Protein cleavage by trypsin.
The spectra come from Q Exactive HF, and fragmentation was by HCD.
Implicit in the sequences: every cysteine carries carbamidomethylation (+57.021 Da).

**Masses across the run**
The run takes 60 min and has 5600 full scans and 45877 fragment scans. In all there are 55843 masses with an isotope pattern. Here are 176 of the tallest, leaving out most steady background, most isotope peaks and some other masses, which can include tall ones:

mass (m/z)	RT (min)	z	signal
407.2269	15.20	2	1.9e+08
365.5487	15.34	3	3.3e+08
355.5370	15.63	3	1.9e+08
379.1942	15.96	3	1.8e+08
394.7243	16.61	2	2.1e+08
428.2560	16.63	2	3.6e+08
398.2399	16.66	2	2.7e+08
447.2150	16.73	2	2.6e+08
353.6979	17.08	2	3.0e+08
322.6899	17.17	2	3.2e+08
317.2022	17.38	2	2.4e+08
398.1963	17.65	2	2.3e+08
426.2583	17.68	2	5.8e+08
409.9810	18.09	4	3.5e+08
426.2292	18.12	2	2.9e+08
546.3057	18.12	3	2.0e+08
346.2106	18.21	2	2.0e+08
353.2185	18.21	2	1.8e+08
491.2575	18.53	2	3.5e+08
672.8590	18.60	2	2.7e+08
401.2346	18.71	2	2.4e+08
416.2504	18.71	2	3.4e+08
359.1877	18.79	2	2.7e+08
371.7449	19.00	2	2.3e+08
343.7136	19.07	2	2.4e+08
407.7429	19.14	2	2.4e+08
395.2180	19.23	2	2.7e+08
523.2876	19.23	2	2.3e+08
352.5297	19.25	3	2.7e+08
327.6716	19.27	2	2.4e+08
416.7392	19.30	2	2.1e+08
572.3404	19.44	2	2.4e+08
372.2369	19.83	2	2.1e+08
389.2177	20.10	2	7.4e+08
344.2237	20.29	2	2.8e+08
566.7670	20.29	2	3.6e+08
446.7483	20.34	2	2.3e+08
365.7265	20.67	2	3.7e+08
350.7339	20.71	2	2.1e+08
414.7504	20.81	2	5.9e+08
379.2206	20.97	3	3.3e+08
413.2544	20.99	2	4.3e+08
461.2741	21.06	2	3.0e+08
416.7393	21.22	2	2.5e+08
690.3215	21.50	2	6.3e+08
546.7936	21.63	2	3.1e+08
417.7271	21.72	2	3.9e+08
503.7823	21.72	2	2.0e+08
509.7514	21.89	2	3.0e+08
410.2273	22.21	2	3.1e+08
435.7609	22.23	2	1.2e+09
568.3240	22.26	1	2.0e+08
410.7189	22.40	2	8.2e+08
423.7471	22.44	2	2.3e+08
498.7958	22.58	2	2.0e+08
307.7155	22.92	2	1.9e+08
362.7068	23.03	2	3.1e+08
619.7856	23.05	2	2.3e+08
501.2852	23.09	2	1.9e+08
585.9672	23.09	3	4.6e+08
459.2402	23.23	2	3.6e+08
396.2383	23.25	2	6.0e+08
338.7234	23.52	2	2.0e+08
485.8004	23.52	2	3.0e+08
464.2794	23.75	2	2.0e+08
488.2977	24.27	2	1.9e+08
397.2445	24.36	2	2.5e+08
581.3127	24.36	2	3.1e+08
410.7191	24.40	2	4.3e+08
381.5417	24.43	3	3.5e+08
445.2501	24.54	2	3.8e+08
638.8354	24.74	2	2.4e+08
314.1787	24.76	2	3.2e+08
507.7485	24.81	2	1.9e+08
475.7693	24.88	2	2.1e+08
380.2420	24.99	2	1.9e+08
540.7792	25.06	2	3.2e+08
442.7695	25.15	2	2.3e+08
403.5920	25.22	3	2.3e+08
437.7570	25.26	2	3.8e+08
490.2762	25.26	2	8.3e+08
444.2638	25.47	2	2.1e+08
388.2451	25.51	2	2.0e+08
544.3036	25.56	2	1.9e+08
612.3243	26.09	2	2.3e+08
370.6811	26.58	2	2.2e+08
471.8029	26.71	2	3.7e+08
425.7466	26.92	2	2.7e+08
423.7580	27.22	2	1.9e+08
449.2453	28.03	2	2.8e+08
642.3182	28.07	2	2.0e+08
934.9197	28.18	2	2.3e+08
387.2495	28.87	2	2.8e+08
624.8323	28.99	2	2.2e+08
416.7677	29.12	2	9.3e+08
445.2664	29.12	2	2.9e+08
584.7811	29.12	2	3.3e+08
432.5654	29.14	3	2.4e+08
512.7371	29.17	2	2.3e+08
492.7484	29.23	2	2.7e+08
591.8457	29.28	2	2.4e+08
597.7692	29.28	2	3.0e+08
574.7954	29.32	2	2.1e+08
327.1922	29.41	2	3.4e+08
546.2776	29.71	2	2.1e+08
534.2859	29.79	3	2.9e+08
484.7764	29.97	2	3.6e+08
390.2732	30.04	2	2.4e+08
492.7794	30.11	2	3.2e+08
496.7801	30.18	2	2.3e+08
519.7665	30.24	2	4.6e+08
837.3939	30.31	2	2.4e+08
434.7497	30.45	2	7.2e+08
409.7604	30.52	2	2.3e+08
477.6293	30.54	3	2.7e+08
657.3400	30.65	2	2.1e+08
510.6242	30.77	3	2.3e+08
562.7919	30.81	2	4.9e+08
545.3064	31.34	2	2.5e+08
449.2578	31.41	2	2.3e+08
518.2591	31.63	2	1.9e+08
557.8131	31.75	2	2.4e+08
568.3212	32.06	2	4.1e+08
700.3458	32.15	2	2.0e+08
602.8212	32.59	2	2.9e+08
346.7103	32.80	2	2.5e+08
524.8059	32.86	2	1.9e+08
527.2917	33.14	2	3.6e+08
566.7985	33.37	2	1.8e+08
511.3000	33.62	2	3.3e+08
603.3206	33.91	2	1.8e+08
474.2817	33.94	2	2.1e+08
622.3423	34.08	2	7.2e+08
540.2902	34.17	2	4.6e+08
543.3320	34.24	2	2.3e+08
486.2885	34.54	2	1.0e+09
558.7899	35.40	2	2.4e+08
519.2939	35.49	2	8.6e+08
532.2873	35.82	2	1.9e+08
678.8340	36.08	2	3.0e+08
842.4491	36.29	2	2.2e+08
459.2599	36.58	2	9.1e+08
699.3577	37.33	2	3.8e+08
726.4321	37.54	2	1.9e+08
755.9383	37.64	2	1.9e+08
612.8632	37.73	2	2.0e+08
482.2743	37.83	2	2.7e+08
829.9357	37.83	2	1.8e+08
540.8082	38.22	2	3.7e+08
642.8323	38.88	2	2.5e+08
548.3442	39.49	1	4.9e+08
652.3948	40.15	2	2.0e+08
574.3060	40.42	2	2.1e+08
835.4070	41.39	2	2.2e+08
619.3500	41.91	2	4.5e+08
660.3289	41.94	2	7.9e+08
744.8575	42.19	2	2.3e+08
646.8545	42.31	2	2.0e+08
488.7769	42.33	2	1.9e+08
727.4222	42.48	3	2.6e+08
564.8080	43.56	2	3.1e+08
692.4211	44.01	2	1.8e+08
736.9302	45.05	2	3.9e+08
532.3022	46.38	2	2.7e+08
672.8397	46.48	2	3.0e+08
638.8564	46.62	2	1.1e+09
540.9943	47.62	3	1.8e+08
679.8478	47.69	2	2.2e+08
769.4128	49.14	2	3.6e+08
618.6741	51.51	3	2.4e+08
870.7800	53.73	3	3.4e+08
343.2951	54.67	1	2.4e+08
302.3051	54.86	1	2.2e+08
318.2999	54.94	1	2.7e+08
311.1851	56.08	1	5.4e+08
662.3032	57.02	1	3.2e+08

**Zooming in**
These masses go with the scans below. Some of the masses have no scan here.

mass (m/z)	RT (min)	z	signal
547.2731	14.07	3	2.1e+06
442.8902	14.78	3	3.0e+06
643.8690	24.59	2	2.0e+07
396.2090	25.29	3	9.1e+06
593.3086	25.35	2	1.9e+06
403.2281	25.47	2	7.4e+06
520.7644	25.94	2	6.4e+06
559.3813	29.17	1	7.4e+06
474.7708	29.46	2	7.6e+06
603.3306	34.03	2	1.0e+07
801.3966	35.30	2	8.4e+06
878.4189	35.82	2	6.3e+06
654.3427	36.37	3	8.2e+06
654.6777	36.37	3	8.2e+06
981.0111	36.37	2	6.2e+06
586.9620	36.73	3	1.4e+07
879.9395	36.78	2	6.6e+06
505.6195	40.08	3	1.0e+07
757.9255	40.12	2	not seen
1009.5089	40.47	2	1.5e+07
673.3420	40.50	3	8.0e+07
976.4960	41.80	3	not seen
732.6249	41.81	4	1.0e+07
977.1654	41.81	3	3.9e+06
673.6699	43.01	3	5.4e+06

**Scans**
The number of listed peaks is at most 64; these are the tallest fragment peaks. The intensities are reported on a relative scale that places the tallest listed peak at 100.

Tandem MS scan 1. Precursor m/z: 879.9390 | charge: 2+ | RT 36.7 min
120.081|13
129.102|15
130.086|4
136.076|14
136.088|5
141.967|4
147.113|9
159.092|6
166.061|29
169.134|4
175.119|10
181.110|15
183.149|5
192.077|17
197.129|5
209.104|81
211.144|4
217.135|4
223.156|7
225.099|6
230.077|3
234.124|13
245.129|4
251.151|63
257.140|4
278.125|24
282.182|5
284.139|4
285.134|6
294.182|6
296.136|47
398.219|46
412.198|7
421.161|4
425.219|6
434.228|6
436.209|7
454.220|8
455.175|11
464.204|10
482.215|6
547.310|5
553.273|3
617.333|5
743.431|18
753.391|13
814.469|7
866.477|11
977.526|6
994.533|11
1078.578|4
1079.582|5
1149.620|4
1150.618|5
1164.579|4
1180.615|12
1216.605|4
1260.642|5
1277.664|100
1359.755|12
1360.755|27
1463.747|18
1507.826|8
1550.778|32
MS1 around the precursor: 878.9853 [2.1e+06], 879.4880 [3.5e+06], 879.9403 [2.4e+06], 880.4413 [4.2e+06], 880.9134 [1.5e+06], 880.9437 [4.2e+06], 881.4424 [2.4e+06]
Explained peaks: 1277.664 (y10+) | 209.104 (b2+) | 296.136 (b3+) | 1550.778 (y12+) | 278.125 (b3-H2O+) | 1463.747 (y11+) | 181.110 (a2+) | 136.076 (imm Y) | 753.391 (y6+) | 1180.615 (y9+) | 994.533 (y8+) | 866.477 (y7+) | 464.204 (b4-H2O+) | 175.119 (y1+) | 454.220 (a4+) | 412.198 (PWQ internal) | 159.092 (imm W) | 225.099 (HS internal) | 482.215 (b4+) | 425.219 (y3+) | 1260.642 (y10-NH3+) | 284.139 (WP internal) | 553.273 (y4+)
Assignment: AHSWPWQISLQYSR
Confidence: 0.99
Likely co-fragmented peptide: IHFPLATYAPVISAEK/2 at m/z 878.98, with 147.113 (y1+) | 251.151 (b2+) | 398.219 (b3+) | 434.228 (y4+) | 547.310 (y5+) | 743.431 (y7+) | 814.469 (y8+) | 977.526 (y9+) | 1078.578 (y10+) | 1149.620 (y11+) | 1359.755 (y13+)

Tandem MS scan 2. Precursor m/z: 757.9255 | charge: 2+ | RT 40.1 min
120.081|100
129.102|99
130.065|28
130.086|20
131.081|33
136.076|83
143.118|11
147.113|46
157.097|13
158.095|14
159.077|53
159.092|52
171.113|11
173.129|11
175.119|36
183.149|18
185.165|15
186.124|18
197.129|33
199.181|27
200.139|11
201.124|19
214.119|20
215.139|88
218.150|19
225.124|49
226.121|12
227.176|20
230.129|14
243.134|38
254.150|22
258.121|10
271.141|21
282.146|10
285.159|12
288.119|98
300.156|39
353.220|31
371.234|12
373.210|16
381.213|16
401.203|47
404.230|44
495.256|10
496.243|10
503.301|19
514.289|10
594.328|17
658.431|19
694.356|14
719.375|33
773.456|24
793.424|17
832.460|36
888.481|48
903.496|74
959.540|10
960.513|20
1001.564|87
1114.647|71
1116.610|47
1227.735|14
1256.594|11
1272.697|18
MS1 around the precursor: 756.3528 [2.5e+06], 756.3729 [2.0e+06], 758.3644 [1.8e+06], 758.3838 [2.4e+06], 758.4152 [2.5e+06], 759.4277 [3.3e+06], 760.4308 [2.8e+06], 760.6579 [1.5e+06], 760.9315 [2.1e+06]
Explained peaks: 288.119 (b3+) | 1001.564 (y8+) | 1114.647 (y9+) | 159.077 (b2+) | 888.481 (y7+) | 401.203 (b4+) | 175.119 (y1+) | 131.081 (a2+) | 773.456 (y6+) | 658.431 (y5+) | 373.210 (a4+) | 1227.735 (y10+) | 158.095 (y1-NH3+) | 514.289 (b5+)
Assignment: SAEIILDDLEKLR
Confidence: 0.99

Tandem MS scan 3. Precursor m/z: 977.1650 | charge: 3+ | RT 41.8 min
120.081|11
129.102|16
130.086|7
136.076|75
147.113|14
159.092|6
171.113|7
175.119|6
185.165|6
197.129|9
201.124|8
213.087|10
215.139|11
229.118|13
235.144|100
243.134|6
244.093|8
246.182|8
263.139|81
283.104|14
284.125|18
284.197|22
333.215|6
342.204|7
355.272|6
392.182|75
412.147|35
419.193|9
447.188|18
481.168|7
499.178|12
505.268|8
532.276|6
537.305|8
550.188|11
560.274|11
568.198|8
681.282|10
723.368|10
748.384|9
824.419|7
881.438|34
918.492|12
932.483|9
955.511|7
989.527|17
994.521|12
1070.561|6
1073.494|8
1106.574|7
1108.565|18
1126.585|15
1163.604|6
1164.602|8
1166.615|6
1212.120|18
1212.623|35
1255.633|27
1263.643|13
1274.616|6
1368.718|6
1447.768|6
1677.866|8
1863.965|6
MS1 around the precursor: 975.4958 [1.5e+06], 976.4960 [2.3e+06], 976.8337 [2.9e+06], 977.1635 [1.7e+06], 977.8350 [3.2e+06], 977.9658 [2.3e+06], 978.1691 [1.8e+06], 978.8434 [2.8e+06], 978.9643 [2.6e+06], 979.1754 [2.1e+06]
Explained peaks: 235.144 (a2+) | 263.139 (b2+) | 392.182 (b3+) | 136.076 (imm Y) | 1212.623 (y23++ iso1) | 284.125 (PDA internal) | 447.188 (PDAY internal) | 1212.120 (y23++) | 1108.565 (y11-H2O+) | 989.527 (y10+) | 129.102 (y1-H2O+) | 1126.585 (y11+) | 147.113 (y1+) | 229.118 (VE internal) | 1263.643 (y12+) | 918.492 (y9+) | 215.139 (EL-CO internal) | 560.274 (PDAYI internal) | 213.087 (PD internal) | 748.384 (y7+) | 932.483 (y18++) | 1677.866 (y16+) | 505.268 (b4+) | 246.182 (y2+) | 201.124 (IS internal) | 130.086 (y1-NH3+) | 171.113 (GI internal) | 342.204 (VEL internal) | 1863.965 (y18+) | 243.134 (EL internal) | 1070.561 (y20++) | 1447.768 (y14+)
Assignment: YVELPDAYISVTEALHHAGIANSTEVK via the M+2 peak
Confidence: 0.99

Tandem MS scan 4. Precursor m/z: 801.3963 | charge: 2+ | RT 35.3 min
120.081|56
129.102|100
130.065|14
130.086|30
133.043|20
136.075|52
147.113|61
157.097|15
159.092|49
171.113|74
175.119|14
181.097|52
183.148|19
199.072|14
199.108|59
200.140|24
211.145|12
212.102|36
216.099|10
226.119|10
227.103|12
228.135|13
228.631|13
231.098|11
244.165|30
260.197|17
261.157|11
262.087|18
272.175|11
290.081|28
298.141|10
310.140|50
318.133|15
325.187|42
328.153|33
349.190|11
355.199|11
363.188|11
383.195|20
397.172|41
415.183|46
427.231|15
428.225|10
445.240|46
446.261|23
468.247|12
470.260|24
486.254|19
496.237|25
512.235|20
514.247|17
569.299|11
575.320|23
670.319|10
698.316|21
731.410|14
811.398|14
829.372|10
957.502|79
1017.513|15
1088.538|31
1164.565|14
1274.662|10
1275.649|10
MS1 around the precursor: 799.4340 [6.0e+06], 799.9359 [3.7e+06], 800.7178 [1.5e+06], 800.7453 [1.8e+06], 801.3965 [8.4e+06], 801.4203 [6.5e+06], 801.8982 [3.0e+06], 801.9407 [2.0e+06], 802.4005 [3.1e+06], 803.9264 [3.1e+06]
Explained peaks: 129.102 (y1-H2O+) | 957.502 (y8+) | 171.113 (a2+) | 147.113 (y1+) | 199.108 (b2+) | 181.097 (b2-H2O+) | 310.140 (b3-H2O+) | 159.092 (imm W) | 415.183 (b4+) | 397.172 (b4-H2O+) | 328.153 (b3+) | 1088.538 (y9+) | 130.086 (y1-NH3+) | 496.237 (b5-H2O+) | 575.320 (y4+) | 698.316 (PEGVEW internal) | 383.195 (PEGV internal) | 512.235 (PEGVE internal) | 486.254 (a5+) | 260.197 (y2+) | 514.247 (b5+) | 157.097 (GV internal) | 731.410 (y6+) | 227.103 (PE internal) | 231.098 (TE internal)
Assignment: PTESVMPEGVEWIK
Confidence: 0.99

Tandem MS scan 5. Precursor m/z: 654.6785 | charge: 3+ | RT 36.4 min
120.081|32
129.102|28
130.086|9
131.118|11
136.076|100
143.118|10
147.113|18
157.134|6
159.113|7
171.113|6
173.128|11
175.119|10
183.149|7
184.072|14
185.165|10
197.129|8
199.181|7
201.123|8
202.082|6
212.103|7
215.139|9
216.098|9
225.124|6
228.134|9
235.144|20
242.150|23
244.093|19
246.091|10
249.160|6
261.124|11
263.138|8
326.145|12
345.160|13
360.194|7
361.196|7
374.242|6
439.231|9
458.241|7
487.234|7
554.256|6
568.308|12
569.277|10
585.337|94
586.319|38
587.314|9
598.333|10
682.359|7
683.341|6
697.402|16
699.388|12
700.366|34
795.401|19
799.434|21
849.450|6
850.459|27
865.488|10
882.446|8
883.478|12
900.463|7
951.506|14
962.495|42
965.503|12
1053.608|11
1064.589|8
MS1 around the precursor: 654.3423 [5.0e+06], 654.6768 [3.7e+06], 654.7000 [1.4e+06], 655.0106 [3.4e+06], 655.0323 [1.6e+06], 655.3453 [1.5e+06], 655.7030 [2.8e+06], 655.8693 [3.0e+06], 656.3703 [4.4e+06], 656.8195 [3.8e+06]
Explained peaks: 136.076 (imm Y) | 585.337 (y5+) | 962.495 (y8+) | 700.366 (y6+) | 129.102 (y1-H2O+) | 242.150 (b2+) | 799.434 (y7+) | 235.144 (VY-CO internal) | 147.113 (y1+) | 184.072 (NS-H2O internal) | 345.160 (MNV internal) | 699.388 (b6+) | 568.308 (y5-NH3+) | 326.145 (PNN internal) | 569.277 (b5-NH3+) | 246.091 (MN internal) | 439.231 (PNNL internal) | 130.086 (y1-NH3+) | 228.134 (IN internal) | 882.446 (b8-H2O+) | 263.138 (VY internal) | 212.103 (PN internal) | 900.463 (b8+) | 487.234 (b4+) | 682.359 (b6-NH3+) | 458.241 (MNVI internal) | 683.341 (y6-NH3+) | 374.242 (y3+) | 225.124 (b2-NH3+) | 202.082 (NS internal)
Assignment: LQMNVINSVYVDPNNLK via the M+1 peak
Confidence: 0.99

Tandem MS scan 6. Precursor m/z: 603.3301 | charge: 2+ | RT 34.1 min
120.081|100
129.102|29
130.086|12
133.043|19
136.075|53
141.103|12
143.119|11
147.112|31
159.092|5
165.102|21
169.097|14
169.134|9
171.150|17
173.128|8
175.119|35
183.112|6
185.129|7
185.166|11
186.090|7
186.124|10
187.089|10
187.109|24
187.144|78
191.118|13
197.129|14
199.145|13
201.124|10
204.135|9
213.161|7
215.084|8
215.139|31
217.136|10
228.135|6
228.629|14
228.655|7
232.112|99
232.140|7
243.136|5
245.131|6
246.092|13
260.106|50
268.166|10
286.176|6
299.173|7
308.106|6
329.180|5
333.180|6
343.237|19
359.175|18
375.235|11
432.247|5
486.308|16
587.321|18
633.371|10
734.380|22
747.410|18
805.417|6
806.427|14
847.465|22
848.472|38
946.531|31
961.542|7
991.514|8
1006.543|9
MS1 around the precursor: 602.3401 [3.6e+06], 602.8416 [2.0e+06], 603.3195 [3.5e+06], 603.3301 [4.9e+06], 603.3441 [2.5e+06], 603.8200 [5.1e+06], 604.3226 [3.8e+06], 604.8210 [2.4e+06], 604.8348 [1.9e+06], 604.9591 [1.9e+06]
Explained peaks: 120.081 (imm F) | 187.144 (a2+) | 147.112 (y1+) | 215.139 (b2+) | 129.102 (y1-H2O+) | 187.109 (y2-NH3+) | 197.129 (b2-H2O+) | 806.427 (y7+) | 130.086 (y1-NH3+) | 186.124 (y2-H2O+) | 204.135 (y2+) | 991.514 (y9+) | 299.173 (LNA internal) | 333.180 (y3+) | 432.247 (y4+) | 329.180 (b3+)
Assignment: TLNALNFVEGK
Confidence: 0.99
Likely co-fragmented peptide: CVVIFPDSIR/2 at m/z 603.32, with 175.119 (y1+) | 260.106 (b2+) | 359.175 (b3+) | 375.235 (y3+) | 734.380 (y6+) | 847.465 (y7+) | 946.531 (y8+)

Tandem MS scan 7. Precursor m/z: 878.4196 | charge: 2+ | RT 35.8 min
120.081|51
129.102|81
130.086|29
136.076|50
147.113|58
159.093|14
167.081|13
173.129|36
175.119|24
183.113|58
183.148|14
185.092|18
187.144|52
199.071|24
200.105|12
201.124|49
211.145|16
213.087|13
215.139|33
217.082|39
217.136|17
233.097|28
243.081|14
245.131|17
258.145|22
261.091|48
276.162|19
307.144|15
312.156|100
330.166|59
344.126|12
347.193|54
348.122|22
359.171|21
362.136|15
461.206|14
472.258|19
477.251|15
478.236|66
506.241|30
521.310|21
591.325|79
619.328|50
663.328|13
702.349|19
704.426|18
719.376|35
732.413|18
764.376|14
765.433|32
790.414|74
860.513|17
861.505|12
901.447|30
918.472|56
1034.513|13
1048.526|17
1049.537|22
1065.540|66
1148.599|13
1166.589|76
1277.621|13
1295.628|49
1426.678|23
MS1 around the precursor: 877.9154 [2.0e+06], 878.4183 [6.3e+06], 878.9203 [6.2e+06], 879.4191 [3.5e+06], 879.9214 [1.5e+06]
Explained peaks: 312.156 (b3-H2O+) | 129.102 (y1-H2O+) | 1166.589 (y10+) | 790.414 (y7+) | 478.236 (y4+) | 1065.540 (y9+) | 330.166 (b3+) | 147.113 (y1+) | 183.113 (b2-H2O+) | 918.472 (y8+) | 347.193 (y3+) | 120.081 (imm F) | 1295.628 (y11+) | 201.124 (b2+) | 261.091 (EM internal) | 217.082 (SE internal) | 173.129 (a2+) | 719.376 (y6+) | 901.447 (y8-NH3+) | 130.086 (y1-NH3+) | 233.097 (EM-CO internal) | 199.071 (SE-H2O internal) | 1426.678 (y12+) | 258.145 (y2-H2O+) | 348.122 (SEM internal) | 702.349 (y6-NH3+) | 217.136 (LM-CO internal) | 245.131 (LM internal) | 362.136 (MET internal) | 243.081 (EM-H2O internal) | 461.206 (b4+) | 1277.621 (y11-H2O+) | 344.126 (MET-H2O internal) | 200.105 (QA internal)
Assignment: LSEMETFQAQLMAEK
Confidence: 0.99

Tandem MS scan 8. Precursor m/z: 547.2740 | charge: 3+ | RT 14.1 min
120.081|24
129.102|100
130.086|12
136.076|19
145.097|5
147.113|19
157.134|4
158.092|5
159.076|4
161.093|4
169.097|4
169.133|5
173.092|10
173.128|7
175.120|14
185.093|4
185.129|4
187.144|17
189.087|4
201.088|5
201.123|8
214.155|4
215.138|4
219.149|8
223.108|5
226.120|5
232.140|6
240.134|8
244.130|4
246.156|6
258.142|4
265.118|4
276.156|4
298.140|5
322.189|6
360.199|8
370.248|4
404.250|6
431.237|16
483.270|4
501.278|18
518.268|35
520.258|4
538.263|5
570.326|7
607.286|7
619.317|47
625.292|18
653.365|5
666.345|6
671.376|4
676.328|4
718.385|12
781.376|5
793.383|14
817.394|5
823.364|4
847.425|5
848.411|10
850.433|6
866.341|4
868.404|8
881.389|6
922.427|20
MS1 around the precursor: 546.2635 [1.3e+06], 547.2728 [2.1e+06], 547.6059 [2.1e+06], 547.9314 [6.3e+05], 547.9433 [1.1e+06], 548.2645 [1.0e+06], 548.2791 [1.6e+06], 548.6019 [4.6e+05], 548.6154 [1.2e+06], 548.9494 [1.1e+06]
Explained peaks: 129.102 (y1-H2O+) | 120.081 (b2-H2O++) | 147.113 (y1+) | 130.086 (y1-NH3+) | 868.404 (y7+) | 240.134 (b2-NH3+) | 570.326 (b5+) | 666.345 (y5+) | 404.250 (y3+) | 781.376 (y6+) | 653.365 (b6-H2O+) | 258.142 (y2-H2O+) | 370.248 (b3+) | 671.376 (b6+) | 276.156 (y2+)
Assignment: KQIAETTSDFDKEK
Confidence: 0.90

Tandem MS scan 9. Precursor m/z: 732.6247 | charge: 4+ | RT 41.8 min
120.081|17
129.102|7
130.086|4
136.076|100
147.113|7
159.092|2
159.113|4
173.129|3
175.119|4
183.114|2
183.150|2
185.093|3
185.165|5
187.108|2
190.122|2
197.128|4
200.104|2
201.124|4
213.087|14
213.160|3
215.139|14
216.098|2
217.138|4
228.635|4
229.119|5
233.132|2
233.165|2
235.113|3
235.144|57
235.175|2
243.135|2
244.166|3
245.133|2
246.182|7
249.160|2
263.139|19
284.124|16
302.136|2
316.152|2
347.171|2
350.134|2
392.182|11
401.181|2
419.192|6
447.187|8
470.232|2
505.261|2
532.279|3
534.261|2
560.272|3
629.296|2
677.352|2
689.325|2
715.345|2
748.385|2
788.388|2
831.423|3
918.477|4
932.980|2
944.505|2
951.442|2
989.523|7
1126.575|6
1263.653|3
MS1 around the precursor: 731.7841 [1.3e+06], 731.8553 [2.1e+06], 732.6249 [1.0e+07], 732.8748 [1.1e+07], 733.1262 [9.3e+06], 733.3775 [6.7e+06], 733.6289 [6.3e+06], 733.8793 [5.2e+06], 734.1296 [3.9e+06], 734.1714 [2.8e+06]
Explained peaks: 136.076 (imm Y) | 235.144 (a2+) | 263.139 (b2+) | 284.124 (PDA internal) | 215.139 (EL-CO internal) | 213.087 (PD internal) | 392.182 (b3+) | 447.187 (PDAY internal) | 129.102 (y1-H2O+) | 147.113 (y1+) | 246.182 (y2+) | 989.523 (y10+) | 1126.575 (y11+) | 229.119 (VE internal) | 130.086 (y1-NH3+) | 159.113 (SV-CO internal) | 201.124 (IS internal) | 918.477 (y9+) | 185.093 (PD-CO internal) | 173.129 (IS-CO internal) | 560.272 (PDAYI internal) | 1263.653 (y12+) | 245.133 (b2-H2O+) | 788.388 (b7+) | 243.135 (EL internal) | 748.385 (y7+) | 951.442 (b8+) | 302.136 (TEA internal) | 187.108 (SV internal) | 505.261 (b4+) | 677.352 (y6+) | 183.114 (IS-H2O internal) | 350.134 (DAY internal)
Assignment: YVELPDAYISVTEALHHAGIANSTEVK
Confidence: 0.99

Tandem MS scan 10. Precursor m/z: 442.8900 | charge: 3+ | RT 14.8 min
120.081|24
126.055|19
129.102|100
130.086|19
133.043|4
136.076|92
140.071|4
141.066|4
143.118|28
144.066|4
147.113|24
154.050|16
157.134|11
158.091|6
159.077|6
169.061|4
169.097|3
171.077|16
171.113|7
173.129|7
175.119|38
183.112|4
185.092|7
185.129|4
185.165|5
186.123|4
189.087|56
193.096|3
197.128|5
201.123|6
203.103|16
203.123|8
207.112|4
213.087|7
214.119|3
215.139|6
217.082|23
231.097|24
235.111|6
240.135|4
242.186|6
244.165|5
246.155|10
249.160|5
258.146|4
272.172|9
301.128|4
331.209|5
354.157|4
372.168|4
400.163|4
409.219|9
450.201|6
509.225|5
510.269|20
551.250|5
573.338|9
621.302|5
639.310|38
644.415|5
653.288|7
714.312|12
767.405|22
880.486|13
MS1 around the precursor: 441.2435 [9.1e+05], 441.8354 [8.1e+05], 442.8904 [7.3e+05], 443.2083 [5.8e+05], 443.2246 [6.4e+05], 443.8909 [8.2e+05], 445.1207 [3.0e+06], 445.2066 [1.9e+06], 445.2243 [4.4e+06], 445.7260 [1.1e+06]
Explained peaks: 136.076 (imm Y) | 189.087 (a2+) | 175.119 (y1+) | 639.310 (y5+) | 217.082 (b2+) | 767.405 (y6+) | 510.269 (y4+) | 880.486 (y7+) | 246.155 (y2+) | 409.219 (y3+) | 158.091 (y1-NH3+) | 621.302 (y5-H2O+)
Assignment: SETELKETYAR
Confidence: 0.99

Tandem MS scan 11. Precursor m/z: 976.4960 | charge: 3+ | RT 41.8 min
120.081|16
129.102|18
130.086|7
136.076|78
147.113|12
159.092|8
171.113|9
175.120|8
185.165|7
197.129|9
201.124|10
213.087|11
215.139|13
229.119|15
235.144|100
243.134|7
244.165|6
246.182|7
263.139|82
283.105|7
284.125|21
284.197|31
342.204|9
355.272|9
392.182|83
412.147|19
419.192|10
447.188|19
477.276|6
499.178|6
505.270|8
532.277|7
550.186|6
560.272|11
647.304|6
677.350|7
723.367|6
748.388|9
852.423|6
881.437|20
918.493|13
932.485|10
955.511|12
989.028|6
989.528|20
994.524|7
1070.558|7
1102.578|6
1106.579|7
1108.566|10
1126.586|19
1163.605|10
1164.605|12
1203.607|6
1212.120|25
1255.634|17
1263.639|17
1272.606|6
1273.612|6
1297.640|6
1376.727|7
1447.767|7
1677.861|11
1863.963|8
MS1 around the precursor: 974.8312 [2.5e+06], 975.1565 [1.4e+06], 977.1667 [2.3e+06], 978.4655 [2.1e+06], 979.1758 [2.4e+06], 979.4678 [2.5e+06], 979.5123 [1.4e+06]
Same neutral mass as scan 9, in a different charge state and at about the same time. Shared peaks include that scan's y1+, y2+, y6+, y7+, y9+, y10+, y11+ and y12+.
Explained peaks: 235.144 (a2+) | 392.182 (b3+) | 263.139 (b2+) | 136.076 (imm Y) | 1212.120 (y23++) | 284.125 (PDA internal) | 989.528 (y10+) | 447.188 (PDAY internal) | 1126.586 (y11+) | 129.102 (y1-H2O+) | 1263.639 (y12+) | 229.119 (VE internal) | 215.139 (EL-CO internal) | 918.493 (y9+) | 147.113 (y1+) | 213.087 (PD internal) | 560.272 (PDAYI internal) | 1677.861 (y16+) | 1163.605 (y22++) | 1108.566 (y11-H2O+) | 201.124 (IS internal) | 932.485 (y18++) | 748.388 (y7+) | 342.204 (VEL internal) | 171.113 (GI internal) | 1863.963 (y18+) | 505.270 (b4+) | 246.182 (y2+) | 1447.767 (y14+) | 243.134 (EL internal) | 130.086 (y1-NH3+) | 1070.558 (y20++) | 677.350 (y6+) | 1376.727 (y13+) | 1203.607 (y23-NH3++) | 989.028 (y19++) | 477.276 (a4+) | 647.304 (PDAYIS internal)
Assignment: YVELPDAYISVTEALHHAGIANSTEVK
Confidence: 0.99

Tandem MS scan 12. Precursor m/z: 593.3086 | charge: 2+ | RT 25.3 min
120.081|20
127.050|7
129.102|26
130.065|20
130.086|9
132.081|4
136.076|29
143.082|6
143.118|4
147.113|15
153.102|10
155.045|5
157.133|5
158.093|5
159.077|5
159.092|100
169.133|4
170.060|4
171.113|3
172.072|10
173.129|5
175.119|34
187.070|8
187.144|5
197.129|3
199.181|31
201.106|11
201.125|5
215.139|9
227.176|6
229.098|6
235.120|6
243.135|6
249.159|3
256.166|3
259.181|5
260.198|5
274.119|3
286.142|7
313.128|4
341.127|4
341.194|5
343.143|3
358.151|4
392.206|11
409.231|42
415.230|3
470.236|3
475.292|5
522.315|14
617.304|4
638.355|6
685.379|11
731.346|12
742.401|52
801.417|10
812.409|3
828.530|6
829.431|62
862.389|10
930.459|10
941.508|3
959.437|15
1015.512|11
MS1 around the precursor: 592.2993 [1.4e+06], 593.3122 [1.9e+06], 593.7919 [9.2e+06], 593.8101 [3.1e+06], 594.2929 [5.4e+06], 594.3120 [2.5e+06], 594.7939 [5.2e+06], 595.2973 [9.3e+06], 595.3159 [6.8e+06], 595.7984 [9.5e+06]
Explained peaks: 199.181 (a2+) | 129.102 (y1-H2O+) | 120.081 (imm F) | 147.113 (y1+) | 959.437 (y8+) | 731.346 (y6+) | 862.389 (y7+) | 130.086 (y1-NH3+) | 227.176 (b2+) | 341.194 (y3+) | 617.304 (y5+) | 470.236 (y4+)
Assignment: LIPMNFEGHK
Confidence: 0.99
Likely co-fragmented peptide: GNWSGYLPHR/2 at m/z 593.79, with 172.072 (b2+) | 175.119 (y1+) | 358.151 (b3+) | 409.231 (y3+) | 522.315 (y4+) | 685.379 (y5+) | 742.401 (y6+) | 829.431 (y7+) | 1015.512 (y8+)

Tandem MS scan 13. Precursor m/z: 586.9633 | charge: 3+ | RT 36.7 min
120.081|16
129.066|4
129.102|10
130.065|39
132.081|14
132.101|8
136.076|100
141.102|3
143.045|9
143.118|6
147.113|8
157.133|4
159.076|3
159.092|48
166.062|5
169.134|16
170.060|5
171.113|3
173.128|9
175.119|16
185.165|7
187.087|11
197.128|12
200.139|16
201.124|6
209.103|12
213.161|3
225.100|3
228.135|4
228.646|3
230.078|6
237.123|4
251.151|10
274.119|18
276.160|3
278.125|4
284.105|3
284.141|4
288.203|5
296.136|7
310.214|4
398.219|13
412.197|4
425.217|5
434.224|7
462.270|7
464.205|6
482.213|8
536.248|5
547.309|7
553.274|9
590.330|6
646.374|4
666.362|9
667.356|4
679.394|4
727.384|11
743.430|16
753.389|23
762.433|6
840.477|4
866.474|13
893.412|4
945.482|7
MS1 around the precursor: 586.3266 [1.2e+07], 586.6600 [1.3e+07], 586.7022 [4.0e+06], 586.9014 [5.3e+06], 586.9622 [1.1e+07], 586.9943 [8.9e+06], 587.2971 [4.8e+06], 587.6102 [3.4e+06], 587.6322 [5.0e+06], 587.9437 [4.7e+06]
The same neutral mass as scan 1, in a different charge state and at about the same time. Shared peaks include scan 1's b2+, b3+, b4+, y1+, y3+, y4+, y6+ and y7+.
Explained peaks: 136.076 (imm Y) | 159.092 (imm W) | 753.389 (y6+) | 274.119 (SW internal) | 175.119 (y1+) | 866.474 (y7+) | 209.103 (b2+) | 553.274 (y4+) | 173.128 (IS-CO internal) | 666.362 (y5+) | 482.213 (b4+) | 296.136 (b3+) | 201.124 (IS internal) | 464.205 (b4-H2O+) | 425.217 (y3+) | 536.248 (y4-NH3+) | 284.141 (WP internal) | 278.125 (b3-H2O+) | 412.197 (PWQ internal) | 893.412 (b7+) | 225.100 (HS internal)
Assignment: AHSWPWQISLQYSR
Confidence: 0.99
Likely co-fragmented peptide: IHFPLATYAPVISAEK/3 at m/z 586.33, with 147.113 (y1+) | 251.151 (b2+) | 398.219 (b3+) | 434.224 (y4+) | 547.309 (y5+) | 646.374 (y6+) | 679.394 (b6+) | 743.430 (y7+)

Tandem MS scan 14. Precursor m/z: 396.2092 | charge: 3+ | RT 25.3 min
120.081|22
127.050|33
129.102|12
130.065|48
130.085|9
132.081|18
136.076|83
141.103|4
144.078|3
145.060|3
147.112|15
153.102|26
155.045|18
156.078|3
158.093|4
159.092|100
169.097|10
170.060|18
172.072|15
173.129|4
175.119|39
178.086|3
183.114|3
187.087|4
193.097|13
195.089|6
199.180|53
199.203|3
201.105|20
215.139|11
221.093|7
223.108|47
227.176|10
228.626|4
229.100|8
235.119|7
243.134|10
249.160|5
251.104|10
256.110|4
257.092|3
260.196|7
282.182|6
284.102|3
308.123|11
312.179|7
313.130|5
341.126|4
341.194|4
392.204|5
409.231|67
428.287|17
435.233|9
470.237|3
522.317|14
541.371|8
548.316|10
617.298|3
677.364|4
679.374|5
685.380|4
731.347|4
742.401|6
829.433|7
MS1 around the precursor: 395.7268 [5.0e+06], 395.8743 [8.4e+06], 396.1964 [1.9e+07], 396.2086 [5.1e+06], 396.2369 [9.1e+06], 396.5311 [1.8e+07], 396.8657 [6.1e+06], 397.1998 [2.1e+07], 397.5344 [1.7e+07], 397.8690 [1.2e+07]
Explained peaks: 199.180 (a2+) | 120.081 (imm F) | 147.112 (y1+) | 129.102 (y1-H2O+) | 227.176 (b2+) | 130.085 (y1-NH3+) | 341.194 (y3+) | 731.347 (y6+) | 470.237 (y4+) | 617.298 (y5+)
Assignment: LIPMNFEGHK via the M+1 peak
Confidence: 0.70
Other possibilities: anything else, probability 0.30

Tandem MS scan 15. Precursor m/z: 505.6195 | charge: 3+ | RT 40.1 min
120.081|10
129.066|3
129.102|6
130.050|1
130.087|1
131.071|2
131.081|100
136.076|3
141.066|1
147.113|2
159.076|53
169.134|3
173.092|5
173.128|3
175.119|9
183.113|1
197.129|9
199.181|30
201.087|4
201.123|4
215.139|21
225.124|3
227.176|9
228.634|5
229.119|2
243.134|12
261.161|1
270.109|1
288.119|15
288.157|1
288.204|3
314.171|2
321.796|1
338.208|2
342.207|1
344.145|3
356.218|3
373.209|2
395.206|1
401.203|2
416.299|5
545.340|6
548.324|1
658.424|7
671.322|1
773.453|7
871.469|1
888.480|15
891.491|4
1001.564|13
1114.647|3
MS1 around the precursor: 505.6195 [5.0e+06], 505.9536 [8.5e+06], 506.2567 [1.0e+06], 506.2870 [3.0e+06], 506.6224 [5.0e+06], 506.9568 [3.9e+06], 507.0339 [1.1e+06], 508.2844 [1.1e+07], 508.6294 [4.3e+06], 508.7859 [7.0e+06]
Same neutral mass as scan 2, in a different charge state and at about the same time. The peaks in common include that scan's b3+, b4+, y1+, y5+, y6+, y7+, y8+ and y9+.
Explained peaks: 131.081 (a2+) | 159.076 (b2+) | 199.181 (II-CO internal) | 215.139 (EI-CO internal) | 288.119 (b3+) | 888.480 (y7+) | 1001.564 (y8+) | 243.134 (EI internal) | 227.176 (II internal) | 175.119 (y1+) | 658.424 (y5+) | 773.453 (y6+) | 545.340 (y4+) | 173.092 (AE-CO internal) | 416.299 (y3+) | 201.087 (AE internal) | 201.123 (LD-CO internal) | 1114.647 (y9+) | 288.204 (y2+) | 225.124 (EI-H2O internal) | 344.145 (LDD internal) | 356.218 (EII internal) | 338.208 (EII-H2O internal) | 401.203 (b4+) | 314.171 (AEI internal) | 229.119 (LD internal) | 373.209 (a4+) | 141.066 (b2-H2O+) | 270.109 (b3-H2O+)
Assignment: SAEIILDDLEKLR
Confidence: 0.99

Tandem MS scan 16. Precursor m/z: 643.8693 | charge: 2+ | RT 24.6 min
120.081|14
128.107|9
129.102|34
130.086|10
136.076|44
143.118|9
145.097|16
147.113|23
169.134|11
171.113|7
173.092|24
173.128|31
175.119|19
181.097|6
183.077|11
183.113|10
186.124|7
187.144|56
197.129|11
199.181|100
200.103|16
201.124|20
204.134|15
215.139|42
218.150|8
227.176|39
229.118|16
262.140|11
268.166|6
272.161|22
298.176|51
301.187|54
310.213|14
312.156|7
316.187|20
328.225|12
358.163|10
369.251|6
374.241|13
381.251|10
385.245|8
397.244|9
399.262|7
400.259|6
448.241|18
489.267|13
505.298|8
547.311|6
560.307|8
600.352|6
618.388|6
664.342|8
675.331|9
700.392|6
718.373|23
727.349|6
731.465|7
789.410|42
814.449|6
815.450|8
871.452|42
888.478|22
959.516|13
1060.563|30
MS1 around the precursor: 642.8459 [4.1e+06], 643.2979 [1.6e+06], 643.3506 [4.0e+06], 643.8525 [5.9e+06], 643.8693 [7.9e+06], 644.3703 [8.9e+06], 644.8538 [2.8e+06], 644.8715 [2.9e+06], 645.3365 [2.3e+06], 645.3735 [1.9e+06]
Explained peaks: 129.102 (y1-H2O+) | 147.113 (y1+) | 200.103 (b2+) | 204.134 (y2+) | 183.077 (b2-NH3+) | 130.086 (y1-NH3+) | 505.298 (y5+) | 186.124 (y2-H2O+) | 731.465 (y7+) | 618.388 (y6+)
Assignment: AQQEVLITTVGK
Confidence: 0.90

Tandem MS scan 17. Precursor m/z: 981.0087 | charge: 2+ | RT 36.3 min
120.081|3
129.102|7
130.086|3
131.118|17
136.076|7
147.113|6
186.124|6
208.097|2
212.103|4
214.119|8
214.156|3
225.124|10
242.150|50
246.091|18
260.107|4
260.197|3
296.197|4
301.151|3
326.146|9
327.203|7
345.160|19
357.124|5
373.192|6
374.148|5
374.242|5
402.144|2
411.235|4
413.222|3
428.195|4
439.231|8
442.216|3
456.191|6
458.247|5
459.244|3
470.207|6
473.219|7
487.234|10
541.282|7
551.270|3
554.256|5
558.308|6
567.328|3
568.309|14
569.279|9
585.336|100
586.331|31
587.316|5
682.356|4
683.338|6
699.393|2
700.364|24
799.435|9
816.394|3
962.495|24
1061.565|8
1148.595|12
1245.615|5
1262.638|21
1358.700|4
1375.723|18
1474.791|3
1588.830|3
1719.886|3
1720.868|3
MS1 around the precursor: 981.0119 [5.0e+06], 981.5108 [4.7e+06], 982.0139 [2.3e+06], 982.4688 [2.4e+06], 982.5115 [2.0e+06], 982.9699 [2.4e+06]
Explained peaks: 585.336 (y5+) | 242.150 (b2+) | 962.495 (y8+) | 700.364 (y6+) | 1262.638 (y11+) | 345.160 (MNV internal) | 1375.723 (y12+) | 246.091 (MN internal) | 568.309 (y5-NH3+) | 1148.595 (y10+) | 225.124 (b2-NH3+) | 487.234 (b4+) | 799.435 (y7+) | 326.146 (PNN internal) | 569.279 (b5-NH3+) | 439.231 (PNNL internal) | 214.119 (NV internal) | 1061.565 (y9+) | 327.203 (NVI internal) | 129.102 (y1-H2O+) | 136.076 (imm Y) | 473.219 (QMNV internal) | 373.192 (b3+) | 683.338 (y6-NH3+) | 186.124 (NV-CO internal) | 470.207 (b4-NH3+) | 147.113 (y1+) | 1245.615 (y11-NH3+) | 374.148 (QMN internal) | 374.242 (y3+) | 458.247 (MNVI internal) | 682.356 (b6-NH3+) | 260.107 (QM internal) | 212.103 (PN internal) | 1474.791 (y13+) | 1588.830 (y14+) | 1719.886 (y15+) | 130.086 (y1-NH3+) | 301.151 (NSV internal) | 214.156 (a2+) | 260.197 (y2+) | 699.393 (b6+)
Assignment: LQMNVINSVYVDPNNLK
Confidence: 0.99

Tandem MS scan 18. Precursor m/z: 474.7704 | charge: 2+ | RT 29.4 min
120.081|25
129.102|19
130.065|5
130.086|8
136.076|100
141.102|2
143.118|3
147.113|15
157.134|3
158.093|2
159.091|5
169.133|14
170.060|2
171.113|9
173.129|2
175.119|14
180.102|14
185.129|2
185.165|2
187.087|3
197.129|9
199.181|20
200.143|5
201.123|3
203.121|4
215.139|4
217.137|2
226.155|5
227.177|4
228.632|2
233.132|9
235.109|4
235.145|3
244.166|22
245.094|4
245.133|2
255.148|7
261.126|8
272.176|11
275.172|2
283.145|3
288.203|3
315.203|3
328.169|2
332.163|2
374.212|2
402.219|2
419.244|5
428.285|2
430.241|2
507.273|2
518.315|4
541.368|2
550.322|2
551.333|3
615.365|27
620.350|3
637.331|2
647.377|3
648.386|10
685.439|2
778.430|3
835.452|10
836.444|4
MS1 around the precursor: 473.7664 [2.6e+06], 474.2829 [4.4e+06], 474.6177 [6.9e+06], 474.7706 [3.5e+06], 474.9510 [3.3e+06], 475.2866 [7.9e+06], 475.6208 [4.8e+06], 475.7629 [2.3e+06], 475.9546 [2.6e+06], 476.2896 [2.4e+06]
Explained peaks: 136.076 (imm Y) | 615.365 (y5+) | 175.119 (y1+) | 835.452 (y7+) | 171.113 (b2+) | 419.244 (y3+) | 518.315 (y4+) | 288.203 (y2+) | 143.118 (a2+) | 778.430 (y6+) | 328.169 (PVM internal) | 402.219 (y3-NH3+) | 158.093 (y1-NH3+)
Assignment: IGYPVMIR
Confidence: 0.99

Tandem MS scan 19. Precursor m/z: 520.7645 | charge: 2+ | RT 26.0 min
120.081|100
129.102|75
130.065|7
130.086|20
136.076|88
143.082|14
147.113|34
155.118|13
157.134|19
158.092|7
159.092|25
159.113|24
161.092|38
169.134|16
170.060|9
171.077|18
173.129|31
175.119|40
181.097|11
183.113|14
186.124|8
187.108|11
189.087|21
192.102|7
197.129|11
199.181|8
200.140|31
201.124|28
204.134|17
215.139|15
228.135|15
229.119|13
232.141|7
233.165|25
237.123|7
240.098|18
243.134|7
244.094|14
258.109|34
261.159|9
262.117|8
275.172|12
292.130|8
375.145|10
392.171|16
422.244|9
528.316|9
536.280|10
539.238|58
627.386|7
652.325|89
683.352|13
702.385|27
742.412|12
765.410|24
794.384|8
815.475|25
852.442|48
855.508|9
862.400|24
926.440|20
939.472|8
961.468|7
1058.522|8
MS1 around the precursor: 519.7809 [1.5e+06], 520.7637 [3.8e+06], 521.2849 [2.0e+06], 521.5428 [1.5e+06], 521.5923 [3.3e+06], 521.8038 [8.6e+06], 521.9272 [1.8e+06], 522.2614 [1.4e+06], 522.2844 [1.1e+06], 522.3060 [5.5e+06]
Explained peaks: 120.081 (imm F) | 652.325 (y5+) | 539.238 (y4+) | 852.442 (y7+) | 175.119 (y1+) | 161.092 (a2+) | 258.109 (b3-H2O+) | 765.410 (y6+) | 189.087 (b2+) | 171.077 (b2-H2O+) | 392.171 (y3+) | 375.145 (y3-NH3+) | 939.472 (y8+) | 232.141 (y2+) | 158.092 (y1-NH3+)
Assignment: TSSILFCGR
Confidence: 0.99

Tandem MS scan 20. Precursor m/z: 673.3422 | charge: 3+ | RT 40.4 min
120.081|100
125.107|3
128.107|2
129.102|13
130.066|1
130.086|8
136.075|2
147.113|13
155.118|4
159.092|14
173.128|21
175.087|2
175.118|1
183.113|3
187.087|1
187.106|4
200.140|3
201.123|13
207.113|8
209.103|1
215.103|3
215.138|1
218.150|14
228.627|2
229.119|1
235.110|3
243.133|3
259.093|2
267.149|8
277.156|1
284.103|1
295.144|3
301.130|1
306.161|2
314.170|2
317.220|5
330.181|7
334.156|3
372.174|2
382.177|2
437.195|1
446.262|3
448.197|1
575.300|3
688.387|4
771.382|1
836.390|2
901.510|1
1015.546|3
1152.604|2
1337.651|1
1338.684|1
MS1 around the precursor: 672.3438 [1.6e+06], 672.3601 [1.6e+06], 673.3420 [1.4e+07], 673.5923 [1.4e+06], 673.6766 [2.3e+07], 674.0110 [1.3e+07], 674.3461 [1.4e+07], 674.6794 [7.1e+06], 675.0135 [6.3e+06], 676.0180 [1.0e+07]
Explained peaks: 120.081 (imm F) | 173.128 (a2+) | 218.150 (y2+) | 159.092 (imm W) | 147.113 (y1+) | 129.102 (y1-H2O+) | 201.123 (b2+) | 267.149 (FF-CO internal) | 207.113 (SF-CO internal) | 130.086 (y1-NH3+) | 330.181 (b3-H2O+) | 317.220 (y3+) | 688.387 (y6+) | 575.300 (y5+) | 446.262 (y4+) | 235.110 (SF internal) | 183.113 (b2-H2O+) | 334.156 (FW internal) | 295.144 (FF internal) | 243.133 (LE internal) | 200.140 (y2-H2O+) | 1015.546 (y9+) | 306.161 (FW-CO internal) | 372.174 (LEE internal) | 1152.604 (y10+) | 259.093 (EE internal) | 382.177 (SFF internal) | 209.103 (AH internal) | 448.197 (FWN internal) | 901.510 (y8+) | 301.130 (WN internal) | 215.138 (LE-CO internal) | 229.119 (EV internal)
Assignment: LSFFWNAHNNVLEEVAK
Confidence: 0.99

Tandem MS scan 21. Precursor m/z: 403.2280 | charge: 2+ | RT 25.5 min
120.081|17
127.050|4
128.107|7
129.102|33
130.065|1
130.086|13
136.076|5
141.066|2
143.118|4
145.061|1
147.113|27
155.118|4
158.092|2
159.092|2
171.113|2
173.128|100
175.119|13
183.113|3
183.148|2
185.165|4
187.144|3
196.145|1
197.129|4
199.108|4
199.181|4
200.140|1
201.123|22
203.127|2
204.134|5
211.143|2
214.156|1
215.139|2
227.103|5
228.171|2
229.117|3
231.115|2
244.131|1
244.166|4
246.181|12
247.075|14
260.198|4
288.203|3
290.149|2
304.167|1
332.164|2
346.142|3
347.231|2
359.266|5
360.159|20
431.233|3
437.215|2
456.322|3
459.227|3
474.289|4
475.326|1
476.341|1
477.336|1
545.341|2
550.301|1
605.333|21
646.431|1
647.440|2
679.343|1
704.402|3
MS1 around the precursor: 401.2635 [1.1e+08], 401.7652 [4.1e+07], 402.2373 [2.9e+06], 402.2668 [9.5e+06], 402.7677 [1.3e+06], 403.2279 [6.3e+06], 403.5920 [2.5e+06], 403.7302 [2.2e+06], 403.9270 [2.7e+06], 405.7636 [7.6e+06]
Explained peaks: 173.128 (a2+) | 129.102 (y1-H2O+) | 147.113 (y1+) | 201.123 (b2+) | 605.333 (y5+) | 360.159 (MDL internal) | 247.075 (MD internal) | 130.086 (y1-NH3+) | 246.181 (y2+) | 359.266 (y3+) | 474.289 (y4+) | 229.117 (DL internal) | 704.402 (y6+) | 183.113 (b2-H2O+) | 346.142 (VMD internal) | 459.227 (VMDL internal) | 228.171 (y2-H2O+) | 231.115 (VM internal) | 332.164 (b3+) | 304.167 (a3+)
Assignment: TVMDLVK
Confidence: 0.99

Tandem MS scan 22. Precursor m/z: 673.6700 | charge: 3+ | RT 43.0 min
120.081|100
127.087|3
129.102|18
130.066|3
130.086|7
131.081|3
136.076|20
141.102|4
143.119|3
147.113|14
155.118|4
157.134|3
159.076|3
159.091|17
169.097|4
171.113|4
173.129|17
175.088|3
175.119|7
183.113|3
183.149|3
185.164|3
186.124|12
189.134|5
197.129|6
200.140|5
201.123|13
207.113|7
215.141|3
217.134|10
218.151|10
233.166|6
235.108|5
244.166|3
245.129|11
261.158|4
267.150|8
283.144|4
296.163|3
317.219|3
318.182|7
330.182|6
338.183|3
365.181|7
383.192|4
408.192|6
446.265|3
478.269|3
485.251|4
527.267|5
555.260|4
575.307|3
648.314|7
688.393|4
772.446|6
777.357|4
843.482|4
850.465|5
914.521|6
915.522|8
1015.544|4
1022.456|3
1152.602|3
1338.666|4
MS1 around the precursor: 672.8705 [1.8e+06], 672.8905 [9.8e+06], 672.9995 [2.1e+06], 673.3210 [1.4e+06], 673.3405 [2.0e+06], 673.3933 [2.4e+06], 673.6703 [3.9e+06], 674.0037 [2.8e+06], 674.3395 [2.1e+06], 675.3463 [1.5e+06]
Compared with scan 20, the neutral mass is about 0.98 Da heavier. Recurring here: that scan's y1+, y2+, y3+, y4+, y5+, y6+, y9+ and y10+.
Explained peaks: 120.081 (imm F) | 129.102 (y1-H2O+) | 159.091 (imm W) | 173.129 (a2+) | 147.113 (y1+) | 201.123 (b2+) | 218.151 (y2+) | 130.086 (y1-NH3+) | 207.113 (SF-CO internal) | 330.182 (b3-H2O+) | 235.108 (SF internal) | 200.140 (y2-H2O+) | 171.113 (VA internal) | 1015.544 (y9+) | 1338.666 (y12+) | 688.393 (y6+) | 317.219 (y3+) | 1152.602 (y10+) | 575.307 (y5+) | 446.265 (y4+) | 183.113 (b2-H2O+) | 143.119 (VA-CO internal)
Assignment: LSFFWN(deam)AHNNVLEEVAK
Confidence: 0.95

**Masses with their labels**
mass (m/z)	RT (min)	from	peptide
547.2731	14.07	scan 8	KQIAETTSDFDKEK
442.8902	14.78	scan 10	SETELKETYAR
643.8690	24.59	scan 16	AQQEVLITTVGK
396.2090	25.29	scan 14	LIPMNFEGHK via the M+1 peak (uncertain)
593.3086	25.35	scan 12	LIPMNFEGHK
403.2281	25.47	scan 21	TVMDLVK
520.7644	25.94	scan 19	TSSILFCGR
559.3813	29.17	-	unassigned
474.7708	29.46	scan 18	IGYPVMIR
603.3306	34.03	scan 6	TLNALNFVEGK
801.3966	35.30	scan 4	PTESVMPEGVEWIK
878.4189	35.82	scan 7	LSEMETFQAQLMAEK
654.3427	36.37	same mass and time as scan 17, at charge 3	LQMNVINSVYVDPNNLK
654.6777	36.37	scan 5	LQMNVINSVYVDPNNLK via the M+1 peak
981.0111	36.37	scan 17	LQMNVINSVYVDPNNLK
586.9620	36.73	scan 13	AHSWPWQISLQYSR
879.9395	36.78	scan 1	AHSWPWQISLQYSR
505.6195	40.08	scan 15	SAEIILDDLEKLR
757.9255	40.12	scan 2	SAEIILDDLEKLR
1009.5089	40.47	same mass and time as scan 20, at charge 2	LSFFWNAHNNVLEEVAK
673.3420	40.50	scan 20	LSFFWNAHNNVLEEVAK
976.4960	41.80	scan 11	YVELPDAYISVTEALHHAGIANSTEVK
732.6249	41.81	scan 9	YVELPDAYISVTEALHHAGIANSTEVK
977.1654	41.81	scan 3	YVELPDAYISVTEALHHAGIANSTEVK via the M+2 peak
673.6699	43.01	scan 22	LSFFWN(deam)AHNNVLEEVAK